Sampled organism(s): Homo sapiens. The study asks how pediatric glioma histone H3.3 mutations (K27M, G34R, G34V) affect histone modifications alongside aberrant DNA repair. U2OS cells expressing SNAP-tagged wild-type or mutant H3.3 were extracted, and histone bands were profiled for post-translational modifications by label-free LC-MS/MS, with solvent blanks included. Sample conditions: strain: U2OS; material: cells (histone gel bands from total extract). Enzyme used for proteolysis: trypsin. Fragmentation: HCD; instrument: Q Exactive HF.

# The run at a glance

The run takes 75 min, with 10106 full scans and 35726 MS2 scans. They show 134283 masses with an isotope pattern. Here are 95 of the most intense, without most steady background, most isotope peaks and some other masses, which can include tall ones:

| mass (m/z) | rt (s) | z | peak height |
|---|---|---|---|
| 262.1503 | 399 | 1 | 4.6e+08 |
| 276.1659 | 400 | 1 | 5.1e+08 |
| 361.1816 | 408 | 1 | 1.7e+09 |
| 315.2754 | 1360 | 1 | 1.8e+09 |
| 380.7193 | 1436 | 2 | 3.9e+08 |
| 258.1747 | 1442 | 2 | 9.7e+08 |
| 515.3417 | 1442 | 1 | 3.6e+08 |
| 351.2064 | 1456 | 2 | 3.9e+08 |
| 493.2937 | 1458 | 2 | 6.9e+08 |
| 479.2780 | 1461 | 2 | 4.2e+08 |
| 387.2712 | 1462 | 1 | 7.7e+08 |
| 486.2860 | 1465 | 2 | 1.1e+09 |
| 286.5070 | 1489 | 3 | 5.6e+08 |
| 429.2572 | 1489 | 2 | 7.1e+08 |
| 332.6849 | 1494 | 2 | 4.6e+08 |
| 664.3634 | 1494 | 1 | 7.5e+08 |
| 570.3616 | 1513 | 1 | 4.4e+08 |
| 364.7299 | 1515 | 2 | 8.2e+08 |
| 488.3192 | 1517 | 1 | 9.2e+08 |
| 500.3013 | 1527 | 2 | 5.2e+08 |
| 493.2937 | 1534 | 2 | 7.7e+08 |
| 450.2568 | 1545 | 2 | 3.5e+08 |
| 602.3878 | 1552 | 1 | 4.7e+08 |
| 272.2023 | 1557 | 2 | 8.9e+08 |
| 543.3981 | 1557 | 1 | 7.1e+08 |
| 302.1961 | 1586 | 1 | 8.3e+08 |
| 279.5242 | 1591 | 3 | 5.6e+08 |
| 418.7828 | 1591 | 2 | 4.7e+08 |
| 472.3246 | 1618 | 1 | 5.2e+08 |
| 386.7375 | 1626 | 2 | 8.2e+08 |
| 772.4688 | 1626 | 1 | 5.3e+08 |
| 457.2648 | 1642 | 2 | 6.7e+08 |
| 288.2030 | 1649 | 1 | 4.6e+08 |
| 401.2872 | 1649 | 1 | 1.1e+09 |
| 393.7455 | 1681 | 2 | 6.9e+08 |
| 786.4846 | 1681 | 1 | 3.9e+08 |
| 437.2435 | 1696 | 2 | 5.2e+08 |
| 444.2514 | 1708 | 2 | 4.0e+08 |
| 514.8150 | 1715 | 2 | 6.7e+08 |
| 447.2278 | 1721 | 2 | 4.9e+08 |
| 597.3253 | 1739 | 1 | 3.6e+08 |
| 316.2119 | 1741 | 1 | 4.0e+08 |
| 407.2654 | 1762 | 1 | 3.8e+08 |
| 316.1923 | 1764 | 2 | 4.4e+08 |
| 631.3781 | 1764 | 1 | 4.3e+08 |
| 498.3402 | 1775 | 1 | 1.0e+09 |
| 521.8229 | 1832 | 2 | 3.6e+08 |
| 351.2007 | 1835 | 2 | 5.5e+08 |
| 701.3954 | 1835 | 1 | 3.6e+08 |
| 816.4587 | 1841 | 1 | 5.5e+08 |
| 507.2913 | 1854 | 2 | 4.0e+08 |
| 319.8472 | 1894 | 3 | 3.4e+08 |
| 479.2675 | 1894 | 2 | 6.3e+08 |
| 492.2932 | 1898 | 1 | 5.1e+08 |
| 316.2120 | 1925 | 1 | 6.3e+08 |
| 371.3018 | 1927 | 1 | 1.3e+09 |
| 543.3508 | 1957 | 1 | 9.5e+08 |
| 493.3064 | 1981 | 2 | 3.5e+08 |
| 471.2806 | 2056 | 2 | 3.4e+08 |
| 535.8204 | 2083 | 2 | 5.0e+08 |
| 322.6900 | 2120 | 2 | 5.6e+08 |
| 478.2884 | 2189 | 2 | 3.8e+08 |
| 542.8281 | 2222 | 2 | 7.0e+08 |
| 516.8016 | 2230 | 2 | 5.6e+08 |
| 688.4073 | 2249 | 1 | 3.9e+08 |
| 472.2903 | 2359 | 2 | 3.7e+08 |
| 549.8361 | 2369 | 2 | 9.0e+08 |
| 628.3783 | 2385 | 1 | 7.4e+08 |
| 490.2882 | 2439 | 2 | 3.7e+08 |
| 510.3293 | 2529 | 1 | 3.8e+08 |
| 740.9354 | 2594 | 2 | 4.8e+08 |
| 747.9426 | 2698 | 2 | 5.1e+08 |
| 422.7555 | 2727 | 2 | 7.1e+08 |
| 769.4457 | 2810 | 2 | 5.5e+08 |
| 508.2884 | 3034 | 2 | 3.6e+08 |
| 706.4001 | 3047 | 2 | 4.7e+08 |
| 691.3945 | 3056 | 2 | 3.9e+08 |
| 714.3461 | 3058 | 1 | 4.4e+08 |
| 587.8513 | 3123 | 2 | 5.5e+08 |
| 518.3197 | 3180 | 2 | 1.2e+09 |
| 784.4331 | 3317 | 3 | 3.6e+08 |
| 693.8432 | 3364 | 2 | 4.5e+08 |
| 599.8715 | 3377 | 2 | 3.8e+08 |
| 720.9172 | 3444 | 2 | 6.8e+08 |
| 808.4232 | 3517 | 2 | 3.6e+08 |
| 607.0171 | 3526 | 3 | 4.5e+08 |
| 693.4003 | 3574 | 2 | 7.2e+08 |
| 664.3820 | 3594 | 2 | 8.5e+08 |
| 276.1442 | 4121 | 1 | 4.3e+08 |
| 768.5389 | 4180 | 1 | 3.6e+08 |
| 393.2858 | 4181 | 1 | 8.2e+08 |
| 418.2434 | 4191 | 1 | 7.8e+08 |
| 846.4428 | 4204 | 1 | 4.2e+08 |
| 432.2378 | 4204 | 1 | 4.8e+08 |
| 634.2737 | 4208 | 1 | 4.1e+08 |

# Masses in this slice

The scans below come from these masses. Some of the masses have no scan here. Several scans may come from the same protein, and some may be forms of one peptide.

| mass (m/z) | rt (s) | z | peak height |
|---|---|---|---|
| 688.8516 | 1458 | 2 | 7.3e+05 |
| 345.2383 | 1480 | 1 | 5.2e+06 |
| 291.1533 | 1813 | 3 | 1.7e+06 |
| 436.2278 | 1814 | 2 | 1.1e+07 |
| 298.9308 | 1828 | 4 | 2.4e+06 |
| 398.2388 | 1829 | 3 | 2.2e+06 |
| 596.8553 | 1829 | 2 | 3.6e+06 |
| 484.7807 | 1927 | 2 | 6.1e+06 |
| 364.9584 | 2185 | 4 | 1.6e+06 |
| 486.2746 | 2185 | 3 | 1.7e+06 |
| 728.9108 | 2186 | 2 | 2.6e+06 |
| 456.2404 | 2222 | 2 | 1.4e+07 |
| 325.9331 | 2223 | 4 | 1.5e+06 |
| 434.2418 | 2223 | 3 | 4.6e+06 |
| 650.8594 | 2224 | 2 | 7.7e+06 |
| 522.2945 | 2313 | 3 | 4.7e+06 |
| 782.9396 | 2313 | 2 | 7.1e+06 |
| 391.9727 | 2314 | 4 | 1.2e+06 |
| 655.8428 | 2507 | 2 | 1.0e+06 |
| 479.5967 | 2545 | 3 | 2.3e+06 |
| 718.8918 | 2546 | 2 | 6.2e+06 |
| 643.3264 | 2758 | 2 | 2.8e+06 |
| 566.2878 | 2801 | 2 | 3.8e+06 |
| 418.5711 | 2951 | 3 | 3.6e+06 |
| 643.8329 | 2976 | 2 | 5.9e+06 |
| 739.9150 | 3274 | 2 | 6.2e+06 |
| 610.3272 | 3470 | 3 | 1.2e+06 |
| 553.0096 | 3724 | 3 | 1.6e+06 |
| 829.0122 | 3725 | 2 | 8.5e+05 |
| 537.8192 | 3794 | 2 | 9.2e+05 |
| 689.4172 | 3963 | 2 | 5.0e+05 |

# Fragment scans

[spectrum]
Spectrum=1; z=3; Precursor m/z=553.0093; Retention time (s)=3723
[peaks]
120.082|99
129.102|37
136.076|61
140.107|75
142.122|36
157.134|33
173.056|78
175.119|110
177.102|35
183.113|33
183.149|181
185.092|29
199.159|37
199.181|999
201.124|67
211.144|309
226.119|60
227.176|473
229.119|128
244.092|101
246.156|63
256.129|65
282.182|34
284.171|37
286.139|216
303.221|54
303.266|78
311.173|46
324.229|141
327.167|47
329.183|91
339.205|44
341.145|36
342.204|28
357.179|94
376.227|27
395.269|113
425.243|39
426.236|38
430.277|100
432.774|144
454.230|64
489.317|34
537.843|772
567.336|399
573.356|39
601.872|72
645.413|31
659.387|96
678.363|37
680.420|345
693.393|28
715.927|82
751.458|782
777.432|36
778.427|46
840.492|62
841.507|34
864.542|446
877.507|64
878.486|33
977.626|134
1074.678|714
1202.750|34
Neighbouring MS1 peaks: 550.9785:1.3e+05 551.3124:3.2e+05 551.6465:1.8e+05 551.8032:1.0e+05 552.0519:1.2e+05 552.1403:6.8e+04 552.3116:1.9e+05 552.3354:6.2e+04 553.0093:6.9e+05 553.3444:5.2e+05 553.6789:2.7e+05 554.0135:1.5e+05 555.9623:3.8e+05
Possible identities:
1) LLLDGAPLIAIHK(+56.03)AR - 0.90
Peak identities: y1+ (175.119), y2+ (246.156), y3+ (430.277), y4+ (567.336), y4++ (284.171), y5+ (680.420), y6+ (751.458), y7+ (864.542), y7++ (432.774), y8+ (977.626), y8++ (489.317), y9+ (1074.678), y9++ (537.843), y10++ (573.356), y11++ (601.872), y12++ (659.387), y13++ (715.927), b2+ (227.176), a2+ (199.181), internal DG (173.056), internal PL-CO (183.149), internal LD-CO (201.124), internal PL (211.144), internal GAP (226.119), internal LD (229.119), internal DGA (244.092), internal APL (282.182), internal LDG (286.139), internal PLI (324.229), internal GAPL (339.205), internal DGAP (341.145), internal LLD (342.204), internal LDGA (357.179), internal APLI (395.269), internal PLIAIH (645.413)

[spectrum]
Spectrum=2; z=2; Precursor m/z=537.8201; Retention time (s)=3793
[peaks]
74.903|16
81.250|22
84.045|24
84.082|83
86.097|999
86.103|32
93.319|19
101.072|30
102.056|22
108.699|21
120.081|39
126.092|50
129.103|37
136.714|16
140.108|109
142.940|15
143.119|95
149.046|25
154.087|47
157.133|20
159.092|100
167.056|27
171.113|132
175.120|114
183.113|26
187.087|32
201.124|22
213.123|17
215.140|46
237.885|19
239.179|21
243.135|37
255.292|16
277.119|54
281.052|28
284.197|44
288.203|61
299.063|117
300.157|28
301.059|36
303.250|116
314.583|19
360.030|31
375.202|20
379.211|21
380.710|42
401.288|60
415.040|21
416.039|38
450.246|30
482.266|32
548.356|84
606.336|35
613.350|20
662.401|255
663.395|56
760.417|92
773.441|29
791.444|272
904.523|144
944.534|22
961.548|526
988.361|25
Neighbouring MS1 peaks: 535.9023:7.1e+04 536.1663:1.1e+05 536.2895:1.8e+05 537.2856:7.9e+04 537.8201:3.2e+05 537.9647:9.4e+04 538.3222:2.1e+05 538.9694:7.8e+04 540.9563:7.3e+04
Possible identities:
1) IGLENFLLR - 0.99
Peak identities: y1+ (175.120), y2+ (288.203), y3+ (401.288), y4+ (548.356), y5+ (662.401), y6+ (791.444), y7+ (904.523), y8+ (961.548), b2+ (171.113), b3+ (284.197), a2+ (143.119), internal LE-CO (215.140), internal LE (243.135), internal GLE (300.157), internal NFL (375.202), imm E-H2O (84.045), imm L/I (86.097), imm E (102.056), imm F (120.081)

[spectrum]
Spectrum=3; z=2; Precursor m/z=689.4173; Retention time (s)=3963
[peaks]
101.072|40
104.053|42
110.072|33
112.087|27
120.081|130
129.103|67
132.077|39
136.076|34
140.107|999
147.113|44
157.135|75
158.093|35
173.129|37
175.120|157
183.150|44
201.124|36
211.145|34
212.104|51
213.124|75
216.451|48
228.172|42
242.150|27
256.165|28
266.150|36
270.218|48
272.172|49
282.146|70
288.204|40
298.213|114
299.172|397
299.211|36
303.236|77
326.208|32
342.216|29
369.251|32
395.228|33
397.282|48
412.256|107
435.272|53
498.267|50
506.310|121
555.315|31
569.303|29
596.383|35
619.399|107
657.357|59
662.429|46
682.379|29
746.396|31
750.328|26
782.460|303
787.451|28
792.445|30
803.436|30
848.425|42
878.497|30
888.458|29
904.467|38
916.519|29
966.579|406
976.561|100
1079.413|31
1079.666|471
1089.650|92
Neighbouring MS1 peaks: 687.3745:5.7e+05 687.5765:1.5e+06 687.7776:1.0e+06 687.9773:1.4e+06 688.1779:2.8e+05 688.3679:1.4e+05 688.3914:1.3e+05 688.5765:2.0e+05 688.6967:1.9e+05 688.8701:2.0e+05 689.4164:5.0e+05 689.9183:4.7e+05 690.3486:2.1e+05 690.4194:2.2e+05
Possible identities:
1) NK(+56.03)LK(+56.03)YLAFLR - 0.90
Peak identities: y1+ (175.120), y2+ (288.204), y3+ (435.272), y4+ (506.310), y5+ (619.399), y6+ (782.460), y7+ (966.579), y8+ (1079.666), b2+ (299.172), b3+ (412.256), b4+ (596.383), y1-NH3+ (158.093), b2-NH3+ (282.146), b3-NH3+ (395.228), internal K(+56.03)L-CO (270.218), internal K(+56.03)L (298.213), imm R-NH3 (112.087), imm F (120.081), imm Y (136.076)

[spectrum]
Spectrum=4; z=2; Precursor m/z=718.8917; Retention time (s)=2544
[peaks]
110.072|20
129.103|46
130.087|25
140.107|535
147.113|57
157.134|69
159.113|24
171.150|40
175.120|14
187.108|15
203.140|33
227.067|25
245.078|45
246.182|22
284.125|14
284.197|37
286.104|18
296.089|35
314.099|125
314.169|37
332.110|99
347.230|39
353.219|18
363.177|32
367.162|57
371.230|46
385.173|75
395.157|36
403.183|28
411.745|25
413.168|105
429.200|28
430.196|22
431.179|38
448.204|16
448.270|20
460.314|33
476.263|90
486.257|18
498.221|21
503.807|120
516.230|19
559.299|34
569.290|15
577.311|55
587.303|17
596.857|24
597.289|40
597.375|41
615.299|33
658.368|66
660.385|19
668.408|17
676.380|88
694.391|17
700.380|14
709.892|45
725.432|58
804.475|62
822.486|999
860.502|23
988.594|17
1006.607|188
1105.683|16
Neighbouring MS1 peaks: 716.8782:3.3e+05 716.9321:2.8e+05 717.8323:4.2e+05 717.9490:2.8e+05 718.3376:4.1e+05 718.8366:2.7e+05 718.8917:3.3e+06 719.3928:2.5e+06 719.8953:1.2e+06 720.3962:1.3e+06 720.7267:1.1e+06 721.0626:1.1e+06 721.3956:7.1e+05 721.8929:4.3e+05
Possible identities:
1) EDSVK(+56.03)PGAHLTVK - 0.90
Peak identities: y1+ (147.113), y2+ (246.182), y3+ (347.230), y4+ (460.314), y5+ (597.375), y6+ (668.408), y7+ (725.432), y8+ (822.486), y8++ (411.745), y9+ (1006.607), y9++ (503.807), y10+ (1105.683), y11++ (596.857), b2+ (245.078), b3+ (332.110), b4+ (431.179), b5+ (615.299), y1-H2O+ (129.103), y1-NH3+ (130.087), y8-H2O+ (804.475), y9-H2O+ (988.594), b2-H2O+ (227.067), b3-H2O+ (314.099), b4-H2O+ (413.168), b5-H2O+ (597.289), b11-H2O++ (587.303), a4+ (403.183), prec-H2O++ (709.892), internal SV-CO (159.113), internal SV (187.108), internal VK(+56.03) (284.197), internal SVK(+56.03)-H2O (353.219), internal PGAH (363.177), internal SVK(+56.03) (371.230), internal PGAHL (476.263), internal DSVK(+56.03) (486.257), internal PGAHLT (577.311), imm H (110.072)

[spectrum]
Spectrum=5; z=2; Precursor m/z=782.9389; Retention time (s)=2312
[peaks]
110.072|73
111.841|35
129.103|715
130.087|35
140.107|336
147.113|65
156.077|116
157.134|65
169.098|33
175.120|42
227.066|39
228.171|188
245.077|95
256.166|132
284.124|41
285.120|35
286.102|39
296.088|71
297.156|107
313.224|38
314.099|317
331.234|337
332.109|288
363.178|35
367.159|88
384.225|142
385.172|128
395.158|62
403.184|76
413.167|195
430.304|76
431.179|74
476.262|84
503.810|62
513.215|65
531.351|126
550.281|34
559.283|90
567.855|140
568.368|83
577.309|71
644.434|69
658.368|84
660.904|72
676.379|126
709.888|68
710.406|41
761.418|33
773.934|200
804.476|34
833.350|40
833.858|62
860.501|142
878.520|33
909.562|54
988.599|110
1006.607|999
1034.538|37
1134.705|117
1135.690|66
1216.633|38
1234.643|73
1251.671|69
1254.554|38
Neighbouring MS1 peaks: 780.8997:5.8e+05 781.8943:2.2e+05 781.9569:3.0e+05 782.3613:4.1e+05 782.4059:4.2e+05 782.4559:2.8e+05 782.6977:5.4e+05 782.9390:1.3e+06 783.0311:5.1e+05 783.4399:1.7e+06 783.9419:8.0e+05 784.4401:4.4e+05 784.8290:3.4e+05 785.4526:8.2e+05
Compared with scan 4, the neutral mass is about 128.09 Da heavier. Recurring here: that scan's b2+, b3+, b4+ and y1+. Shifted by that mass, divided by the ion's charge: that scan's y9+ to 1134.705 (y10+ here), y9++ to 567.855 (y10++ here), y11++ to 660.904 (y12++ here).
Possible identities:
1) EDSVKPGAHLTVK(+56.03)K - 0.90
Peak identities: y1+ (147.113), y2+ (331.234), y3+ (430.304), y4+ (531.351), y5+ (644.434), y8+ (909.562), y9+ (1006.607), y9++ (503.810), y10+ (1134.705), y10++ (567.855), y12++ (660.904), b2+ (245.077), b3+ (332.109), b4+ (431.179), b10+ (1034.538), b12+ (1234.643), b13++ (709.888), y1-H2O+ (129.103), y1-NH3+ (130.087), y2-H2O+ (313.224), y9-H2O+ (988.599), b2-H2O+ (227.066), b3-H2O+ (314.099), b4-H2O+ (413.167), b12-H2O+ (1216.633), a4+ (403.184), prec-H2O++ (773.934), internal VK (228.171), internal PGAH (363.178), internal PGAHL (476.262), internal PGAHLT (577.309), imm H (110.072)

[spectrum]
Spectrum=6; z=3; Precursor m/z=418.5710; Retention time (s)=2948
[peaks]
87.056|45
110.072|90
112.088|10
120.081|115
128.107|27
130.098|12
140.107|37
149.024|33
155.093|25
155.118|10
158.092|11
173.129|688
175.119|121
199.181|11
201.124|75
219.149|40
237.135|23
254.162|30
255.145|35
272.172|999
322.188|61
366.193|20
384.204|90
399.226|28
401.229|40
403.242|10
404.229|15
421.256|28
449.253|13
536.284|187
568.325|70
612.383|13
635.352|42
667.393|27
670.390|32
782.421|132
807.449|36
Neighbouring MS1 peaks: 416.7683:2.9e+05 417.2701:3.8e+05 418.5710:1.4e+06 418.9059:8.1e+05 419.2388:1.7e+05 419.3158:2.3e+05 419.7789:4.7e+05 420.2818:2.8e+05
Possible identities:
1) SLFVHK(+56.03)VDPR - 0.90
Peak identities: y1+ (175.119), y2+ (272.172), y5+ (670.390), y6+ (807.449), y6++ (404.229), b2+ (201.124), y1-NH3+ (158.092), y2-H2O+ (254.162), y2-NH3+ (255.145), a2+ (173.129), internal VH (237.135), internal HK(+56.03) (322.188), internal FVH (384.204), internal K(+56.03)VD (399.226), internal VHK(+56.03) (421.256), internal HK(+56.03)VD (536.284), internal FVHK(+56.03) (568.325), imm H (110.072), imm R-NH3 (112.088), imm F (120.081)

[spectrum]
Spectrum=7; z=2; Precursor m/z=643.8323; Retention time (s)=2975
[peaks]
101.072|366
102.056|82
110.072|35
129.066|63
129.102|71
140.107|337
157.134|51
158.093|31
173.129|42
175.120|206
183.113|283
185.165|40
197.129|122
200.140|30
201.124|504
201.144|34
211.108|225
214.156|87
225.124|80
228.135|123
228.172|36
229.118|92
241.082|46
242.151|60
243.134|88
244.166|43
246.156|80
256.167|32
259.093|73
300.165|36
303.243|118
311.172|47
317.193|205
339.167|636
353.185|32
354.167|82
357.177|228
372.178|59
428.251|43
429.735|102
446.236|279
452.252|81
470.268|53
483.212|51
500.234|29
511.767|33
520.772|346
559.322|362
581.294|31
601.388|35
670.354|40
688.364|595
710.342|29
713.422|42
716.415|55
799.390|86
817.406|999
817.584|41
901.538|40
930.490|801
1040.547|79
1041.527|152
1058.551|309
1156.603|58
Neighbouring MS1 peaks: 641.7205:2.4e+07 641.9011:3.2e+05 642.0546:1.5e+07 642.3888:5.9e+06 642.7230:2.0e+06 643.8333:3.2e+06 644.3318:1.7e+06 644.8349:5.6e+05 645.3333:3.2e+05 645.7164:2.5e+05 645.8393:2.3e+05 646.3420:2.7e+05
Possible identities:
1) EVQLEELEAAR - 0.99
Peak identities: y1+ (175.120), y2+ (246.156), y3+ (317.193), y4+ (446.236), y5+ (559.322), y6+ (688.364), y7+ (817.406), y8+ (930.490), y9+ (1058.551), b2+ (229.118), b3+ (357.177), b4+ (470.268), y1-NH3+ (158.093), y3-NH3+ (300.165), y6-H2O+ (670.354), y7-H2O+ (799.390), y9-H2O+ (1040.547), y9-H2O++ (520.772), b2-H2O+ (211.108), b3-H2O+ (339.167), b4-H2O+ (452.252), b5-H2O+ (581.294), b6-H2O+ (710.342), a1+ (102.056), a2+ (201.124), internal VQ-CO (200.140), internal QL-CO (214.156), internal LE-H2O (225.124), internal VQ (228.135), internal EE-H2O (241.082), internal QL (242.151), internal LE (243.134), internal EE (259.093), internal LEE-H2O (354.167), internal LEE (372.178), internal QLEE (500.234), imm Q (101.072)

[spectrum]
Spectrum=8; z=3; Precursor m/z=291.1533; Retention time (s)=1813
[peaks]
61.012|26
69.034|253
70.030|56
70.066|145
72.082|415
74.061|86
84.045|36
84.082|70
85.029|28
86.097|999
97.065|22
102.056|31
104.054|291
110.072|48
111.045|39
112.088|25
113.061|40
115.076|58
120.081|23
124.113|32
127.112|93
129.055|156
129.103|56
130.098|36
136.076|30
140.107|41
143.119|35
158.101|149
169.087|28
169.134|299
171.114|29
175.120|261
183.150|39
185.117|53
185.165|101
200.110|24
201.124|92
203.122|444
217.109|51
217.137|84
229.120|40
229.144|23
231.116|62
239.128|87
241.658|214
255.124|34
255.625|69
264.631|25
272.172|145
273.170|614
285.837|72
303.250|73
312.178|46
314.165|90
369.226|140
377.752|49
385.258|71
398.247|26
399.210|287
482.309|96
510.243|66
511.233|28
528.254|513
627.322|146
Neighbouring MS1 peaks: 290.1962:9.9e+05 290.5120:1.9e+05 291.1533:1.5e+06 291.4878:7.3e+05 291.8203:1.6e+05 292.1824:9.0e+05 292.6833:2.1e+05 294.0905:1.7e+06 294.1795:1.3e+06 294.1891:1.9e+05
Possible identities:
1) LMVESHR - 0.99
Peak identities: y1+ (175.120), y2+ (312.178), y3+ (399.210), y3++ (200.110), y4+ (528.254), y4++ (264.631), y5+ (627.322), y5++ (314.165), y4-H2O+ (510.243), y4-NH3+ (511.233), y4-H2O++ (255.625), a2+ (217.137), internal VE-CO (201.124), internal MV-CO (203.122), internal VE (229.120), internal MV (231.116), imm V (72.082), imm E-H2O (84.045), imm L/I (86.097), imm E (102.056), imm M (104.054), imm H (110.072), imm R-NH3 (112.088)

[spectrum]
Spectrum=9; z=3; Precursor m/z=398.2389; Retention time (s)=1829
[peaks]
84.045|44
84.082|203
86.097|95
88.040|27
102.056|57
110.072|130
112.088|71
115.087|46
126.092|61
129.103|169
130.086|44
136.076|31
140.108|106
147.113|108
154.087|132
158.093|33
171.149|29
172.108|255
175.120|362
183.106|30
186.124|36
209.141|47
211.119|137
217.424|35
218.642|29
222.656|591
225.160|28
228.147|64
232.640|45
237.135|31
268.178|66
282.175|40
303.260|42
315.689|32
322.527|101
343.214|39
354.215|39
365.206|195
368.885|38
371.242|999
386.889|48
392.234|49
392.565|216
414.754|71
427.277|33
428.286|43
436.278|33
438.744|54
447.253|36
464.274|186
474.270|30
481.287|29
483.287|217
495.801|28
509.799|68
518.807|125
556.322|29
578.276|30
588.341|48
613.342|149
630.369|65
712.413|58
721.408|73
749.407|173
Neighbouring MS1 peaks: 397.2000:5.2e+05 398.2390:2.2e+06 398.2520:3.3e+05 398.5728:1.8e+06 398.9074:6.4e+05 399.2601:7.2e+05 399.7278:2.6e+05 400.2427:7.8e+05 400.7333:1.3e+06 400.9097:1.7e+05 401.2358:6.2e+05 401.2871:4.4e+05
Possible identities:
1) ARHVVGEIRR - 0.99
Peak identities: y1+ (175.120), y3++ (222.656), y5+ (630.369), y5++ (315.689), y7++ (414.754), y8++ (483.287), y8+++ (322.527), b2+ (228.147), b3+ (365.206), b3++ (183.106), b4+ (464.274), b4++ (232.640), b5++ (282.175), b7+ (749.407), b9++ (509.799), y1-NH3+ (158.093), y3-NH3+ (427.277), y4-NH3+ (556.322), y5-NH3+ (613.342), y6-NH3+ (712.413), b2-NH3+ (211.119), a4+ (436.278), a7+ (721.408), prec-H2O+++ (392.234), prec-NH3+++ (392.565), internal HV-CO (209.141), internal HV (237.135), imm E-H2O (84.045), imm L/I (86.097), imm E (102.056), imm H (110.072), imm R-NH3 (112.088)

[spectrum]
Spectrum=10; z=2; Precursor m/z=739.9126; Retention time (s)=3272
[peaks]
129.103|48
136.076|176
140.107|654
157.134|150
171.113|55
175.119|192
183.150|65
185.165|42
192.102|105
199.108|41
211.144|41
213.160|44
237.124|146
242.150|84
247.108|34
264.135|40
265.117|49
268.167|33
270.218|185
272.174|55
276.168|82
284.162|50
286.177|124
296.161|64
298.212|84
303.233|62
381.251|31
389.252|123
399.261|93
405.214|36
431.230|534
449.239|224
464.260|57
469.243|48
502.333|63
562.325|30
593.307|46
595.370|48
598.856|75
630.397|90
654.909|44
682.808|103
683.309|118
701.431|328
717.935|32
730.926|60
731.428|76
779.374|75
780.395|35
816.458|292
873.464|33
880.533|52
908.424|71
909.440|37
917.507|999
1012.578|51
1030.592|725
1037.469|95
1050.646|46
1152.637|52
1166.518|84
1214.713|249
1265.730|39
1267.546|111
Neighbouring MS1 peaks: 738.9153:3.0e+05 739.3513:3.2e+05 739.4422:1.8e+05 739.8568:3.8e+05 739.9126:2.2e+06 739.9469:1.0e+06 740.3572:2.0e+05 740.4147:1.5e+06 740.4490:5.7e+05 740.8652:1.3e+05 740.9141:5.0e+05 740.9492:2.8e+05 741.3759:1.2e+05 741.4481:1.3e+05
Possible identities:
1) YTK(+56.03)LTDAQILTR - 0.90
Peak identities: y1+ (175.119), y2+ (276.168), y3+ (389.252), y4+ (502.333), y5+ (630.397), y6+ (701.431), y7+ (816.458), y8+ (917.507), y9+ (1030.592), y10+ (1214.713), b2+ (265.117), b3+ (449.239), b4+ (562.325), y9-H2O+ (1012.578), y10-H2O++ (598.856), b2-H2O+ (247.108), b3-H2O+ (431.230), a2+ (237.124), internal QI (242.150), internal TK(+56.03)-H2O (268.167), internal K(+56.03)L-CO (270.218), internal TK(+56.03) (286.177), internal K(+56.03)L (298.212), internal TK(+56.03)L-H2O (381.251), internal TK(+56.03)L (399.261), imm Y (136.076)

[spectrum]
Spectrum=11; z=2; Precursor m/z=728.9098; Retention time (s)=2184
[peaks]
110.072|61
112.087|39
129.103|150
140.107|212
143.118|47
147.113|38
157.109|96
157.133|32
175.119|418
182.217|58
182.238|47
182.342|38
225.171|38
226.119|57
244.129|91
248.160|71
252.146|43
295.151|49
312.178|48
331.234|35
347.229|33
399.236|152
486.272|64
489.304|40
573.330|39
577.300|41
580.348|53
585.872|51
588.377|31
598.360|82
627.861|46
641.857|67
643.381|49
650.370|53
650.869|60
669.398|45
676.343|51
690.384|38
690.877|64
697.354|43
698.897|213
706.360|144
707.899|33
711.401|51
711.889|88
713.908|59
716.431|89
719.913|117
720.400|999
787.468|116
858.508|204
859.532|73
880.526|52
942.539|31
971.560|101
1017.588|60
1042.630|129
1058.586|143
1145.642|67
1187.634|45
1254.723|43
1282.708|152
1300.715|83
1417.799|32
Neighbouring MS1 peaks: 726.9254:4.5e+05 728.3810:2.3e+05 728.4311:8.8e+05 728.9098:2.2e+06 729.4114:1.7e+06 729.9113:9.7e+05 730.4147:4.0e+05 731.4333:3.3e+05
Possible identities:
1) RIESPLK(+56.03)HQHR - 0.85
Peak identities: y1+ (175.119), y2+ (312.178), y4+ (577.300), y7+ (971.560), y8+ (1058.586), y9+ (1187.634), y10+ (1300.715), y10++ (650.869), b3+ (399.236), b4+ (486.272), b7+ (880.526), b8+ (1017.588), b9+ (1145.642), b9++ (573.330), b10+ (1282.708), b10++ (641.857), y1-H2O+ (157.109), y2-NH3+ (295.151), prec-H2O++ (719.913), prec-NH3++ (720.400), imm H (110.072), imm R-NH3 (112.087)

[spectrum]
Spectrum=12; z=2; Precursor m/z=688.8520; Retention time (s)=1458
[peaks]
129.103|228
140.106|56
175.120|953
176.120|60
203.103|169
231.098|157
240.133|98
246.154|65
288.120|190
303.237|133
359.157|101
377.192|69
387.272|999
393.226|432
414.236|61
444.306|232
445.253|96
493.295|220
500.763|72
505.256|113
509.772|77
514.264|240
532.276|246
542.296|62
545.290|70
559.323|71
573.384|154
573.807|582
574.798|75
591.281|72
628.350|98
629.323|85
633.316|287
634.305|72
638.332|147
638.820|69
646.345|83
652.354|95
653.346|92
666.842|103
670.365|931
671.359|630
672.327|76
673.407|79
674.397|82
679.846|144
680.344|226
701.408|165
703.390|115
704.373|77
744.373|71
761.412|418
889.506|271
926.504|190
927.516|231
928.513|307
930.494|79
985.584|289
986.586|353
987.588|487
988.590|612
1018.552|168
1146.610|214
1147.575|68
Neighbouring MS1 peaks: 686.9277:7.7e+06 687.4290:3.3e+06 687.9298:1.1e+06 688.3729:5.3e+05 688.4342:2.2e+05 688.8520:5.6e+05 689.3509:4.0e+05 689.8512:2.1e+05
Possible identities:
1) TEGAEKKQQMAR - 0.99
Peak identities: y1+ (175.120), y2+ (246.154), y3+ (377.192), y4+ (505.256), y5+ (633.316), y6+ (761.412), y7+ (889.506), y7++ (445.253), y8+ (1018.552), y8++ (509.772), y9++ (545.290), y10+ (1146.610), y10++ (573.807), y11++ (638.332), b2+ (231.098), b3+ (288.120), b4+ (359.157), b9++ (500.763), y6-NH3+ (744.373), y11-H2O++ (629.323), a2+ (203.103), prec-H2O++ (679.846), prec-NH3++ (680.344)

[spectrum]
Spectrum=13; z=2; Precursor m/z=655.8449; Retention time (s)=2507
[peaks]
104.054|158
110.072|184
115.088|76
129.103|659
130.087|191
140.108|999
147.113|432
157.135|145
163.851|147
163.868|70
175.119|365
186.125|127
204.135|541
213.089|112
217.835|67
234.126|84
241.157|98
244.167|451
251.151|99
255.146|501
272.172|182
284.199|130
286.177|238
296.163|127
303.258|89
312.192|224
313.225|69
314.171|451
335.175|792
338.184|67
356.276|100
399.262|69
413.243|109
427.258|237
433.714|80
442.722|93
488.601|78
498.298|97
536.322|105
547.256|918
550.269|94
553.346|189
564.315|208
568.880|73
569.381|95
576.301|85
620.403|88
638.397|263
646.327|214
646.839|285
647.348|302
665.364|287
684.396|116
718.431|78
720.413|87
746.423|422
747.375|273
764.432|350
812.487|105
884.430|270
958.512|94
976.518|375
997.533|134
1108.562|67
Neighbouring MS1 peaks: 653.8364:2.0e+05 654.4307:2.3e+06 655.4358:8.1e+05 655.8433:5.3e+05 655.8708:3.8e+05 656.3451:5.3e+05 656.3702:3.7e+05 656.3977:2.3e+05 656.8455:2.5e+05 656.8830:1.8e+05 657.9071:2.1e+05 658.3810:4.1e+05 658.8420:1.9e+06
Possible identities:
1) (+56.03)-KEIHTVPDMGK - 0.50
2) K(+56.03)EIHTVPDMGK - 0.40
Same sequence; the site is what is uncertain.
Peak identities, assuming the first: y1+ (147.113), y2+ (204.135), y3+ (335.175), y5+ (547.256), y6+ (646.327), y7+ (747.375), y8+ (884.430), y8++ (442.722), b2+ (314.171), b3+ (427.258), b4+ (564.315), b5+ (665.364), b6+ (764.432), b8+ (976.518), y1-H2O+ (129.103), y1-NH3+ (130.087), y2-H2O+ (186.125), y8-H2O++ (433.714), y10-H2O+ (1108.562), b2-H2O+ (296.163), b5-H2O+ (647.348), b6-H2O+ (746.423), b8-H2O+ (958.512), a1+ (157.135), a2+ (286.177), a3+ (399.262), a4+ (536.322), prec-H2O++ (646.839), internal PD (213.089), internal IH (251.151), internal HTV (338.184), imm M (104.054), imm H (110.072)

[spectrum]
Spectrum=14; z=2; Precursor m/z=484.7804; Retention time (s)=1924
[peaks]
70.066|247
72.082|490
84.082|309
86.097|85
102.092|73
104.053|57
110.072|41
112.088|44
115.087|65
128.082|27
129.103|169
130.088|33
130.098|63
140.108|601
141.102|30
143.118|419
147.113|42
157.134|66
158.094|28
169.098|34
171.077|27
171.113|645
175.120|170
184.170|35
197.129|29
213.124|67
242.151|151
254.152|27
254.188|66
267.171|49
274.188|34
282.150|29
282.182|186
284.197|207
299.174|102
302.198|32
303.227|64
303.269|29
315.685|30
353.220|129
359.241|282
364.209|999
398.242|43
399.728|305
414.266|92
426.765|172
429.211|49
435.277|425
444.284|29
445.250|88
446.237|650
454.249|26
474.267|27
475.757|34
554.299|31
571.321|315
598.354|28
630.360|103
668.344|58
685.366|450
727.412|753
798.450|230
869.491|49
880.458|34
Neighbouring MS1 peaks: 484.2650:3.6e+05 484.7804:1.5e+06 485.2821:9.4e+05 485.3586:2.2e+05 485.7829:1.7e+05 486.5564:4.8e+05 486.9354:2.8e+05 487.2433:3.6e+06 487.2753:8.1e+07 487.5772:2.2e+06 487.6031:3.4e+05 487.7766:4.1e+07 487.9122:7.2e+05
Possible identities:
1) VK(+56.03)NPDK(+56.03)R - 0.90
Peak identities: y1+ (175.120), y2+ (359.241), y3+ (474.267), y4+ (571.321), y5+ (685.366), y6+ (869.491), b2+ (284.197), b3+ (398.242), y1-NH3+ (158.094), y4-NH3+ (554.299), y5-NH3+ (668.344), b2-NH3+ (267.171), imm P (70.066), imm V (72.082), imm R-NH3 (112.088)

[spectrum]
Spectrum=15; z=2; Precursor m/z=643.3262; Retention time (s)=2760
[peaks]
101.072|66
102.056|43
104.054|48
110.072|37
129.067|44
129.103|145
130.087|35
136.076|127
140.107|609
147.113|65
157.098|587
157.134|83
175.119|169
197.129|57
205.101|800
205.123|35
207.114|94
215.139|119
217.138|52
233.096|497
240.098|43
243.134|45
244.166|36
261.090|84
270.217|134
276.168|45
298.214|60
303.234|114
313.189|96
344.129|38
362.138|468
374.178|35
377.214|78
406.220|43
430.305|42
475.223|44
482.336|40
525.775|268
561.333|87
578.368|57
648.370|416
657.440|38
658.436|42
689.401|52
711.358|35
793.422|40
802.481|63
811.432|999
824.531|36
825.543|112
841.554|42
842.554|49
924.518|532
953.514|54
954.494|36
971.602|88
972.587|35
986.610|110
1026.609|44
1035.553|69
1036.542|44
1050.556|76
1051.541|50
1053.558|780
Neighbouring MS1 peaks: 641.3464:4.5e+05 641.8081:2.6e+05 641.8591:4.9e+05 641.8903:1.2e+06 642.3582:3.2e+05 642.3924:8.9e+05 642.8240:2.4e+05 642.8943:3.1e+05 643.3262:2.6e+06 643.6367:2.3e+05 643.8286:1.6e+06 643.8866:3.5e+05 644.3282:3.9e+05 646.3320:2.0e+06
Possible identities:
1) TMEIYSK(+56.03)TTR - 0.90
Peak identities: y1+ (175.119), y2+ (276.168), y3+ (377.214), y4+ (561.333), y5+ (648.370), y6+ (811.432), y6++ (406.220), y7+ (924.518), y8+ (1053.558), b2+ (233.096), b3+ (362.138), b4+ (475.223), y6-H2O+ (793.422), y8-H2O+ (1035.553), y8-NH3+ (1036.542), b3-H2O+ (344.129), a2+ (205.101), internal EI-CO (215.139), internal EI (243.134), internal ME (261.090), imm E (102.056), imm M (104.054), imm Y (136.076)

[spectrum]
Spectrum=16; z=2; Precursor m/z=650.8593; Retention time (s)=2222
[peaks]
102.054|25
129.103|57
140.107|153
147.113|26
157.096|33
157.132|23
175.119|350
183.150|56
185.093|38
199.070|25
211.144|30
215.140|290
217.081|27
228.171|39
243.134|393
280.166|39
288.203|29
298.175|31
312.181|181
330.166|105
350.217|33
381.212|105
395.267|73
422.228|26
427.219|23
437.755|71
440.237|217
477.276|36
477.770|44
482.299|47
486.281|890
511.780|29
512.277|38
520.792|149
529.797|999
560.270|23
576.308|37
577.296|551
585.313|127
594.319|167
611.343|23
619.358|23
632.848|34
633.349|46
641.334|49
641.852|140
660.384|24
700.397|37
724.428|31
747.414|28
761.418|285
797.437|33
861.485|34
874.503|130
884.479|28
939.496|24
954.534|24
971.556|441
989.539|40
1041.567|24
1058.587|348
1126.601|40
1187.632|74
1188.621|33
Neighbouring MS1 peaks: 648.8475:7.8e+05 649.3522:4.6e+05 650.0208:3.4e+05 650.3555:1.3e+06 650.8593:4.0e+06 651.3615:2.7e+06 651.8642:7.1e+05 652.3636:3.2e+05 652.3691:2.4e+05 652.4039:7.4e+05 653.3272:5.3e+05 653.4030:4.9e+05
Against scan 11, the neutral mass is about 156.10 Da lighter. The peaks in common include that scan's y1+, y2+, y4+, y7+, y8+ and y9+. Moved by the same mass: scan 11's b3+ to 243.134 (b2+ here), b4+ to 330.166 (b3+ here), b7+ to 724.428 (b6+ here), b8+ to 861.485 (b7+ here), b9+ to 989.539 (b8+ here).
Possible identities:
1) IESPLK(+56.03)HQHR - 0.90
Peak identities: y1+ (175.119), y2+ (312.181), y3+ (440.237), y4+ (577.296), y5+ (761.418), y5++ (381.212), y6+ (874.503), y6++ (437.755), y7+ (971.556), y7++ (486.281), y8+ (1058.587), y8++ (529.797), y9+ (1187.632), y9++ (594.319), b2+ (243.134), b3+ (330.166), b4+ (427.219), b6+ (724.428), b7+ (861.485), b8+ (989.539), b9+ (1126.601), y3-H2O+ (422.228), y4-NH3+ (560.270), y7-NH3+ (954.534), y7-NH3++ (477.770), y8-NH3+ (1041.567), y8-H2O++ (520.792), y9-H2O++ (585.313), a2+ (215.140), prec-H2O++ (641.852), internal SP-CO (157.096), internal PL-CO (183.150), internal SP (185.093), internal ES-H2O (199.070), internal PL (211.144), internal ES (217.081), internal SPL-H2O (280.166), internal SPL (298.175), internal PLK(+56.03) (395.267), internal SPLK(+56.03) (482.299), internal PLK(+56.03)HQ (660.384), imm E (102.054)

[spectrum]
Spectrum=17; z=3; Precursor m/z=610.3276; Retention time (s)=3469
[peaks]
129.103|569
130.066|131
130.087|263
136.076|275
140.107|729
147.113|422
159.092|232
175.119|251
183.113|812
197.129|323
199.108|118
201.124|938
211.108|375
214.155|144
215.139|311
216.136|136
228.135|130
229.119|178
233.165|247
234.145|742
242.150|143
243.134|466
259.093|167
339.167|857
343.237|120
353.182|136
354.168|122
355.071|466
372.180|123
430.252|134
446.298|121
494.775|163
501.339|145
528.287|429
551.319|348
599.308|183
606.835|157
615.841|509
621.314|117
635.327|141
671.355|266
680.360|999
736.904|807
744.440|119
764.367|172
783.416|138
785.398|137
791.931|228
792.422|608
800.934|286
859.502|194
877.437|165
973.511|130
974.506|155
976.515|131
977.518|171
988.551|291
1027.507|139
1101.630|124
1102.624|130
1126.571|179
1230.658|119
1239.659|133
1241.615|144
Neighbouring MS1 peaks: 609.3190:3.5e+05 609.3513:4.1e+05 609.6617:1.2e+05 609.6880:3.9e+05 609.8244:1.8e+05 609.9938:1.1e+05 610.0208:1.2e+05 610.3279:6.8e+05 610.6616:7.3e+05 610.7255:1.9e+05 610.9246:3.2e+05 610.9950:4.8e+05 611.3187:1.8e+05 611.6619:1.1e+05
Against scan 7, this peptide measures about 542.31 Da heavier. Recurring here: scan 7's b2+. Shifted by that mass: scan 7's y3+ to 859.502 (y8+ here), y4+ to 988.551 (y9+ here), y5+ to 1101.630 (y10+ here).
Possible identities:
1) EVQLEELEAARDLVSK - 0.99
Peak identities: y1+ (147.113), y2+ (234.145), y4+ (446.298), y8+ (859.502), y8++ (430.252), y9+ (988.551), y9++ (494.775), y10+ (1101.630), y10++ (551.319), y11++ (615.841), y12++ (680.360), y13++ (736.904), y14++ (800.934), b2+ (229.119), b5+ (599.308), y1-H2O+ (129.103), y1-NH3+ (130.087), y2-H2O+ (216.136), y4-NH3++ (215.139), y11-H2O++ (606.835), y12-H2O++ (671.355), y14-H2O++ (791.931), y14-NH3++ (792.422), b2-H2O+ (211.108), b3-H2O+ (339.167), a2+ (201.124), internal QL-CO (214.155), internal VQ (228.135), internal QL (242.150), internal LE (243.134), internal EE (259.093), internal LEE-H2O (354.168), internal LEE (372.180)

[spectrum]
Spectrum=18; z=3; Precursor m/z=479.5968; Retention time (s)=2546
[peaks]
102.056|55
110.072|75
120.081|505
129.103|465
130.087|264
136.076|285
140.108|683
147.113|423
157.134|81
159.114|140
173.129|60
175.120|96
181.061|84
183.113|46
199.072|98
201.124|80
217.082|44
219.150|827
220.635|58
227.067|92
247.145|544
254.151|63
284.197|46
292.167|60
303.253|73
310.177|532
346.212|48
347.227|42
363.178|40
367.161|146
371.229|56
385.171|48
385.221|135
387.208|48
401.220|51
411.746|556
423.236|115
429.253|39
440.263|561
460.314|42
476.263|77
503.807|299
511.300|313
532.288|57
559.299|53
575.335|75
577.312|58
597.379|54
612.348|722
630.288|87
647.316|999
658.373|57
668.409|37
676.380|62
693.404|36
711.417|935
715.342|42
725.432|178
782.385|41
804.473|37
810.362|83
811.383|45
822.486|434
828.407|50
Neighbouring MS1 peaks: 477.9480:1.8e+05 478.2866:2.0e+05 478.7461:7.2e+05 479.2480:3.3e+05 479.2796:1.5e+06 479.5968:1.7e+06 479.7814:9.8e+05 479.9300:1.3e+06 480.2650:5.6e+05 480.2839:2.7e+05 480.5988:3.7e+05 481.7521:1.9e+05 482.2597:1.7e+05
The same neutral mass as scan 4, at another charge and at about the same time. The peaks in common include scan 4's y3+, y4+, y5+, y6+, y7+, y8+, y8++ and y9++.
Possible identities:
1) EDSVK(+56.03)PGAHLTVK - 0.90
Peak identities: y1+ (147.113), y3+ (347.227), y4+ (460.314), y5+ (597.379), y6+ (668.409), y7+ (725.432), y8+ (822.486), y8++ (411.746), y9++ (503.807), y1-H2O+ (129.103), y1-NH3+ (130.087), y8-H2O+ (804.473), b2-H2O+ (227.067), a1+ (102.056), a2+ (217.082), internal PGAH (363.178), internal SVK(+56.03) (371.229), internal AHLT (423.236), internal PGAHL (476.263), internal PGAHLT (577.312), imm H (110.072)

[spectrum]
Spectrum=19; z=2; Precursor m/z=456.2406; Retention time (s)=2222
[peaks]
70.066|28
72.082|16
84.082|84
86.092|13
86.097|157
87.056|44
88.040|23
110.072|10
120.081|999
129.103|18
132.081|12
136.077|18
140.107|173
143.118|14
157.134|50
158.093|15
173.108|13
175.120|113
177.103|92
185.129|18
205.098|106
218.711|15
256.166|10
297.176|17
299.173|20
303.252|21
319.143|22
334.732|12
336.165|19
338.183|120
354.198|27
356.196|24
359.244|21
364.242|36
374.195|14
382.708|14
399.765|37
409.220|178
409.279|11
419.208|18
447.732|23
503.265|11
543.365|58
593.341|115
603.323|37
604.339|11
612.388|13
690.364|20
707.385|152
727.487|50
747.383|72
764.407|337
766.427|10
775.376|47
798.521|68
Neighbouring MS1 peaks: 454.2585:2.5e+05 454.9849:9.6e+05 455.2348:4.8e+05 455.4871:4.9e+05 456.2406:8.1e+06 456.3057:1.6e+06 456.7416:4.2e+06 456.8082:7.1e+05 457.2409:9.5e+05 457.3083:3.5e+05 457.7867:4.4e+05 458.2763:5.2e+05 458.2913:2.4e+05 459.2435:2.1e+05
Possible identities:
1) FGNK(+56.03)AYR - 0.90
Peak identities: y1+ (175.120), y2+ (338.183), y3+ (409.220), y4+ (593.341), y4++ (297.176), y5+ (707.385), y5++ (354.198), y6+ (764.407), y6++ (382.708), b2+ (205.098), b3+ (319.143), b4+ (503.265), y1-NH3+ (158.093), y5-NH3+ (690.364), y6-NH3+ (747.383), y6-NH3++ (374.195), a2+ (177.103), prec-NH3++ (447.732), internal K(+56.03)A (256.166), internal NK(+56.03) (299.173), internal GNK(+56.03) (356.196), imm N (87.056), imm F (120.081), imm Y (136.077)

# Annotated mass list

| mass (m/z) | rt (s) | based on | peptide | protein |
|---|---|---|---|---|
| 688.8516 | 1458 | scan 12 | TEGAEKKQQMAR | YWHAZ |
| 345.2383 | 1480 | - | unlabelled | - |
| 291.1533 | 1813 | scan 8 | LMVESHR | GALK1 |
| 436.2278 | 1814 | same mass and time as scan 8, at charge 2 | LMVESHR | GALK1 |
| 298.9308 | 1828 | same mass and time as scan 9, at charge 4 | ARHVVGEIRR | GALK1 |
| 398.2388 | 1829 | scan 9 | ARHVVGEIRR | GALK1 |
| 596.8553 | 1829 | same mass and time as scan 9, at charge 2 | ARHVVGEIRR | GALK1 |
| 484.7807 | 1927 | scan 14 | VK(+56.03)NPDK(+56.03)R | SNX4 |
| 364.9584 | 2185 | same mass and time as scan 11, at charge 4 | RIESPLK(+56.03)HQHR | RAE1 |
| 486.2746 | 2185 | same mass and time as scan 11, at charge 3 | RIESPLK(+56.03)HQHR | RAE1 |
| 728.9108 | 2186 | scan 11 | RIESPLK(+56.03)HQHR | RAE1 |
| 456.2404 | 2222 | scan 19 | FGNK(+56.03)AYR | PTPA |
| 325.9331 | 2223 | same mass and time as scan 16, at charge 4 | IESPLK(+56.03)HQHR | RAE1 |
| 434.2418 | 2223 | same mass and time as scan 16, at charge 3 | IESPLK(+56.03)HQHR | RAE1 |
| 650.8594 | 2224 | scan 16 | IESPLK(+56.03)HQHR | RAE1 |
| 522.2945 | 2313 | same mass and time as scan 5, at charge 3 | EDSVKPGAHLTVK(+56.03)K | HNRNPA3 |
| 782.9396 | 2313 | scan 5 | EDSVKPGAHLTVK(+56.03)K | HNRNPA3 |
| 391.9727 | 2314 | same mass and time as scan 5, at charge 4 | EDSVKPGAHLTVK(+56.03)K | HNRNPA3 |
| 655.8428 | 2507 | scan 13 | (+56.03)-KEIHTVPDMGK (site uncertain) | PTPA |
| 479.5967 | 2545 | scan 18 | EDSVK(+56.03)PGAHLTVK | HNRNPA3 |
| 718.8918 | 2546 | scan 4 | EDSVK(+56.03)PGAHLTVK | HNRNPA3 |
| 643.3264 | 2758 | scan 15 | TMEIYSK(+56.03)TTR | RFC2 |
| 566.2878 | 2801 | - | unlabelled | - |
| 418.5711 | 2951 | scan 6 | SLFVHK(+56.03)VDPR | NIPSNAP1 |
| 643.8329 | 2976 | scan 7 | EVQLEELEAAR | GALK1 |
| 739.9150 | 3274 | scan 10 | YTK(+56.03)LTDAQILTR | RFC2 |
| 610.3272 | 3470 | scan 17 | EVQLEELEAARDLVSK | GALK1 |
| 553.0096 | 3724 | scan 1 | LLLDGAPLIAIHK(+56.03)AR | HDHD2 |
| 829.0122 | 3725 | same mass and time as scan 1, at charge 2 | LLLDGAPLIAIHK(+56.03)AR | HDHD2 |
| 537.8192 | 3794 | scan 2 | IGLENFLLR | SNX4 |
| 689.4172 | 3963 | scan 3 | NK(+56.03)LK(+56.03)YLAFLR | RPL13A |

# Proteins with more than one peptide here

- Scans 2 and 14: 2 peptides of Sorting nexin-4 (SNX4, O95219). These scans cover residues 156-164 and 213-219 of its 450 residues.
- Scans 4, 5 and 18: 2 peptides of Heterogeneous nuclear ribonucleoprotein A3 (HNRNPA3, P51991). These scans cover residues 114-127 of its 378 residues.
- Scans 7, 8, 9 and 17: 4 peptides of Galactokinase (GALK1, P51570). These scans cover residues 257-272, 278-287 and 306-312 of its 392 residues.
- Scans 10 and 15: 2 peptides of Replication factor C subunit 2 (RFC2, P35250). These scans cover residues 157-166 and 190-201 of its 354 residues.
- Scans 11 and 16: 2 peptides of mRNA export factor RAE1 (RAE1, P78406). These scans cover residues 206-216 of its 368 residues.
- Scans 13 and 19: 2 peptides of Serine/threonine-protein phosphatase 2A activator (PTPA, Q15257). These scans cover residues 28-38 and 135-141 of its 358 residues.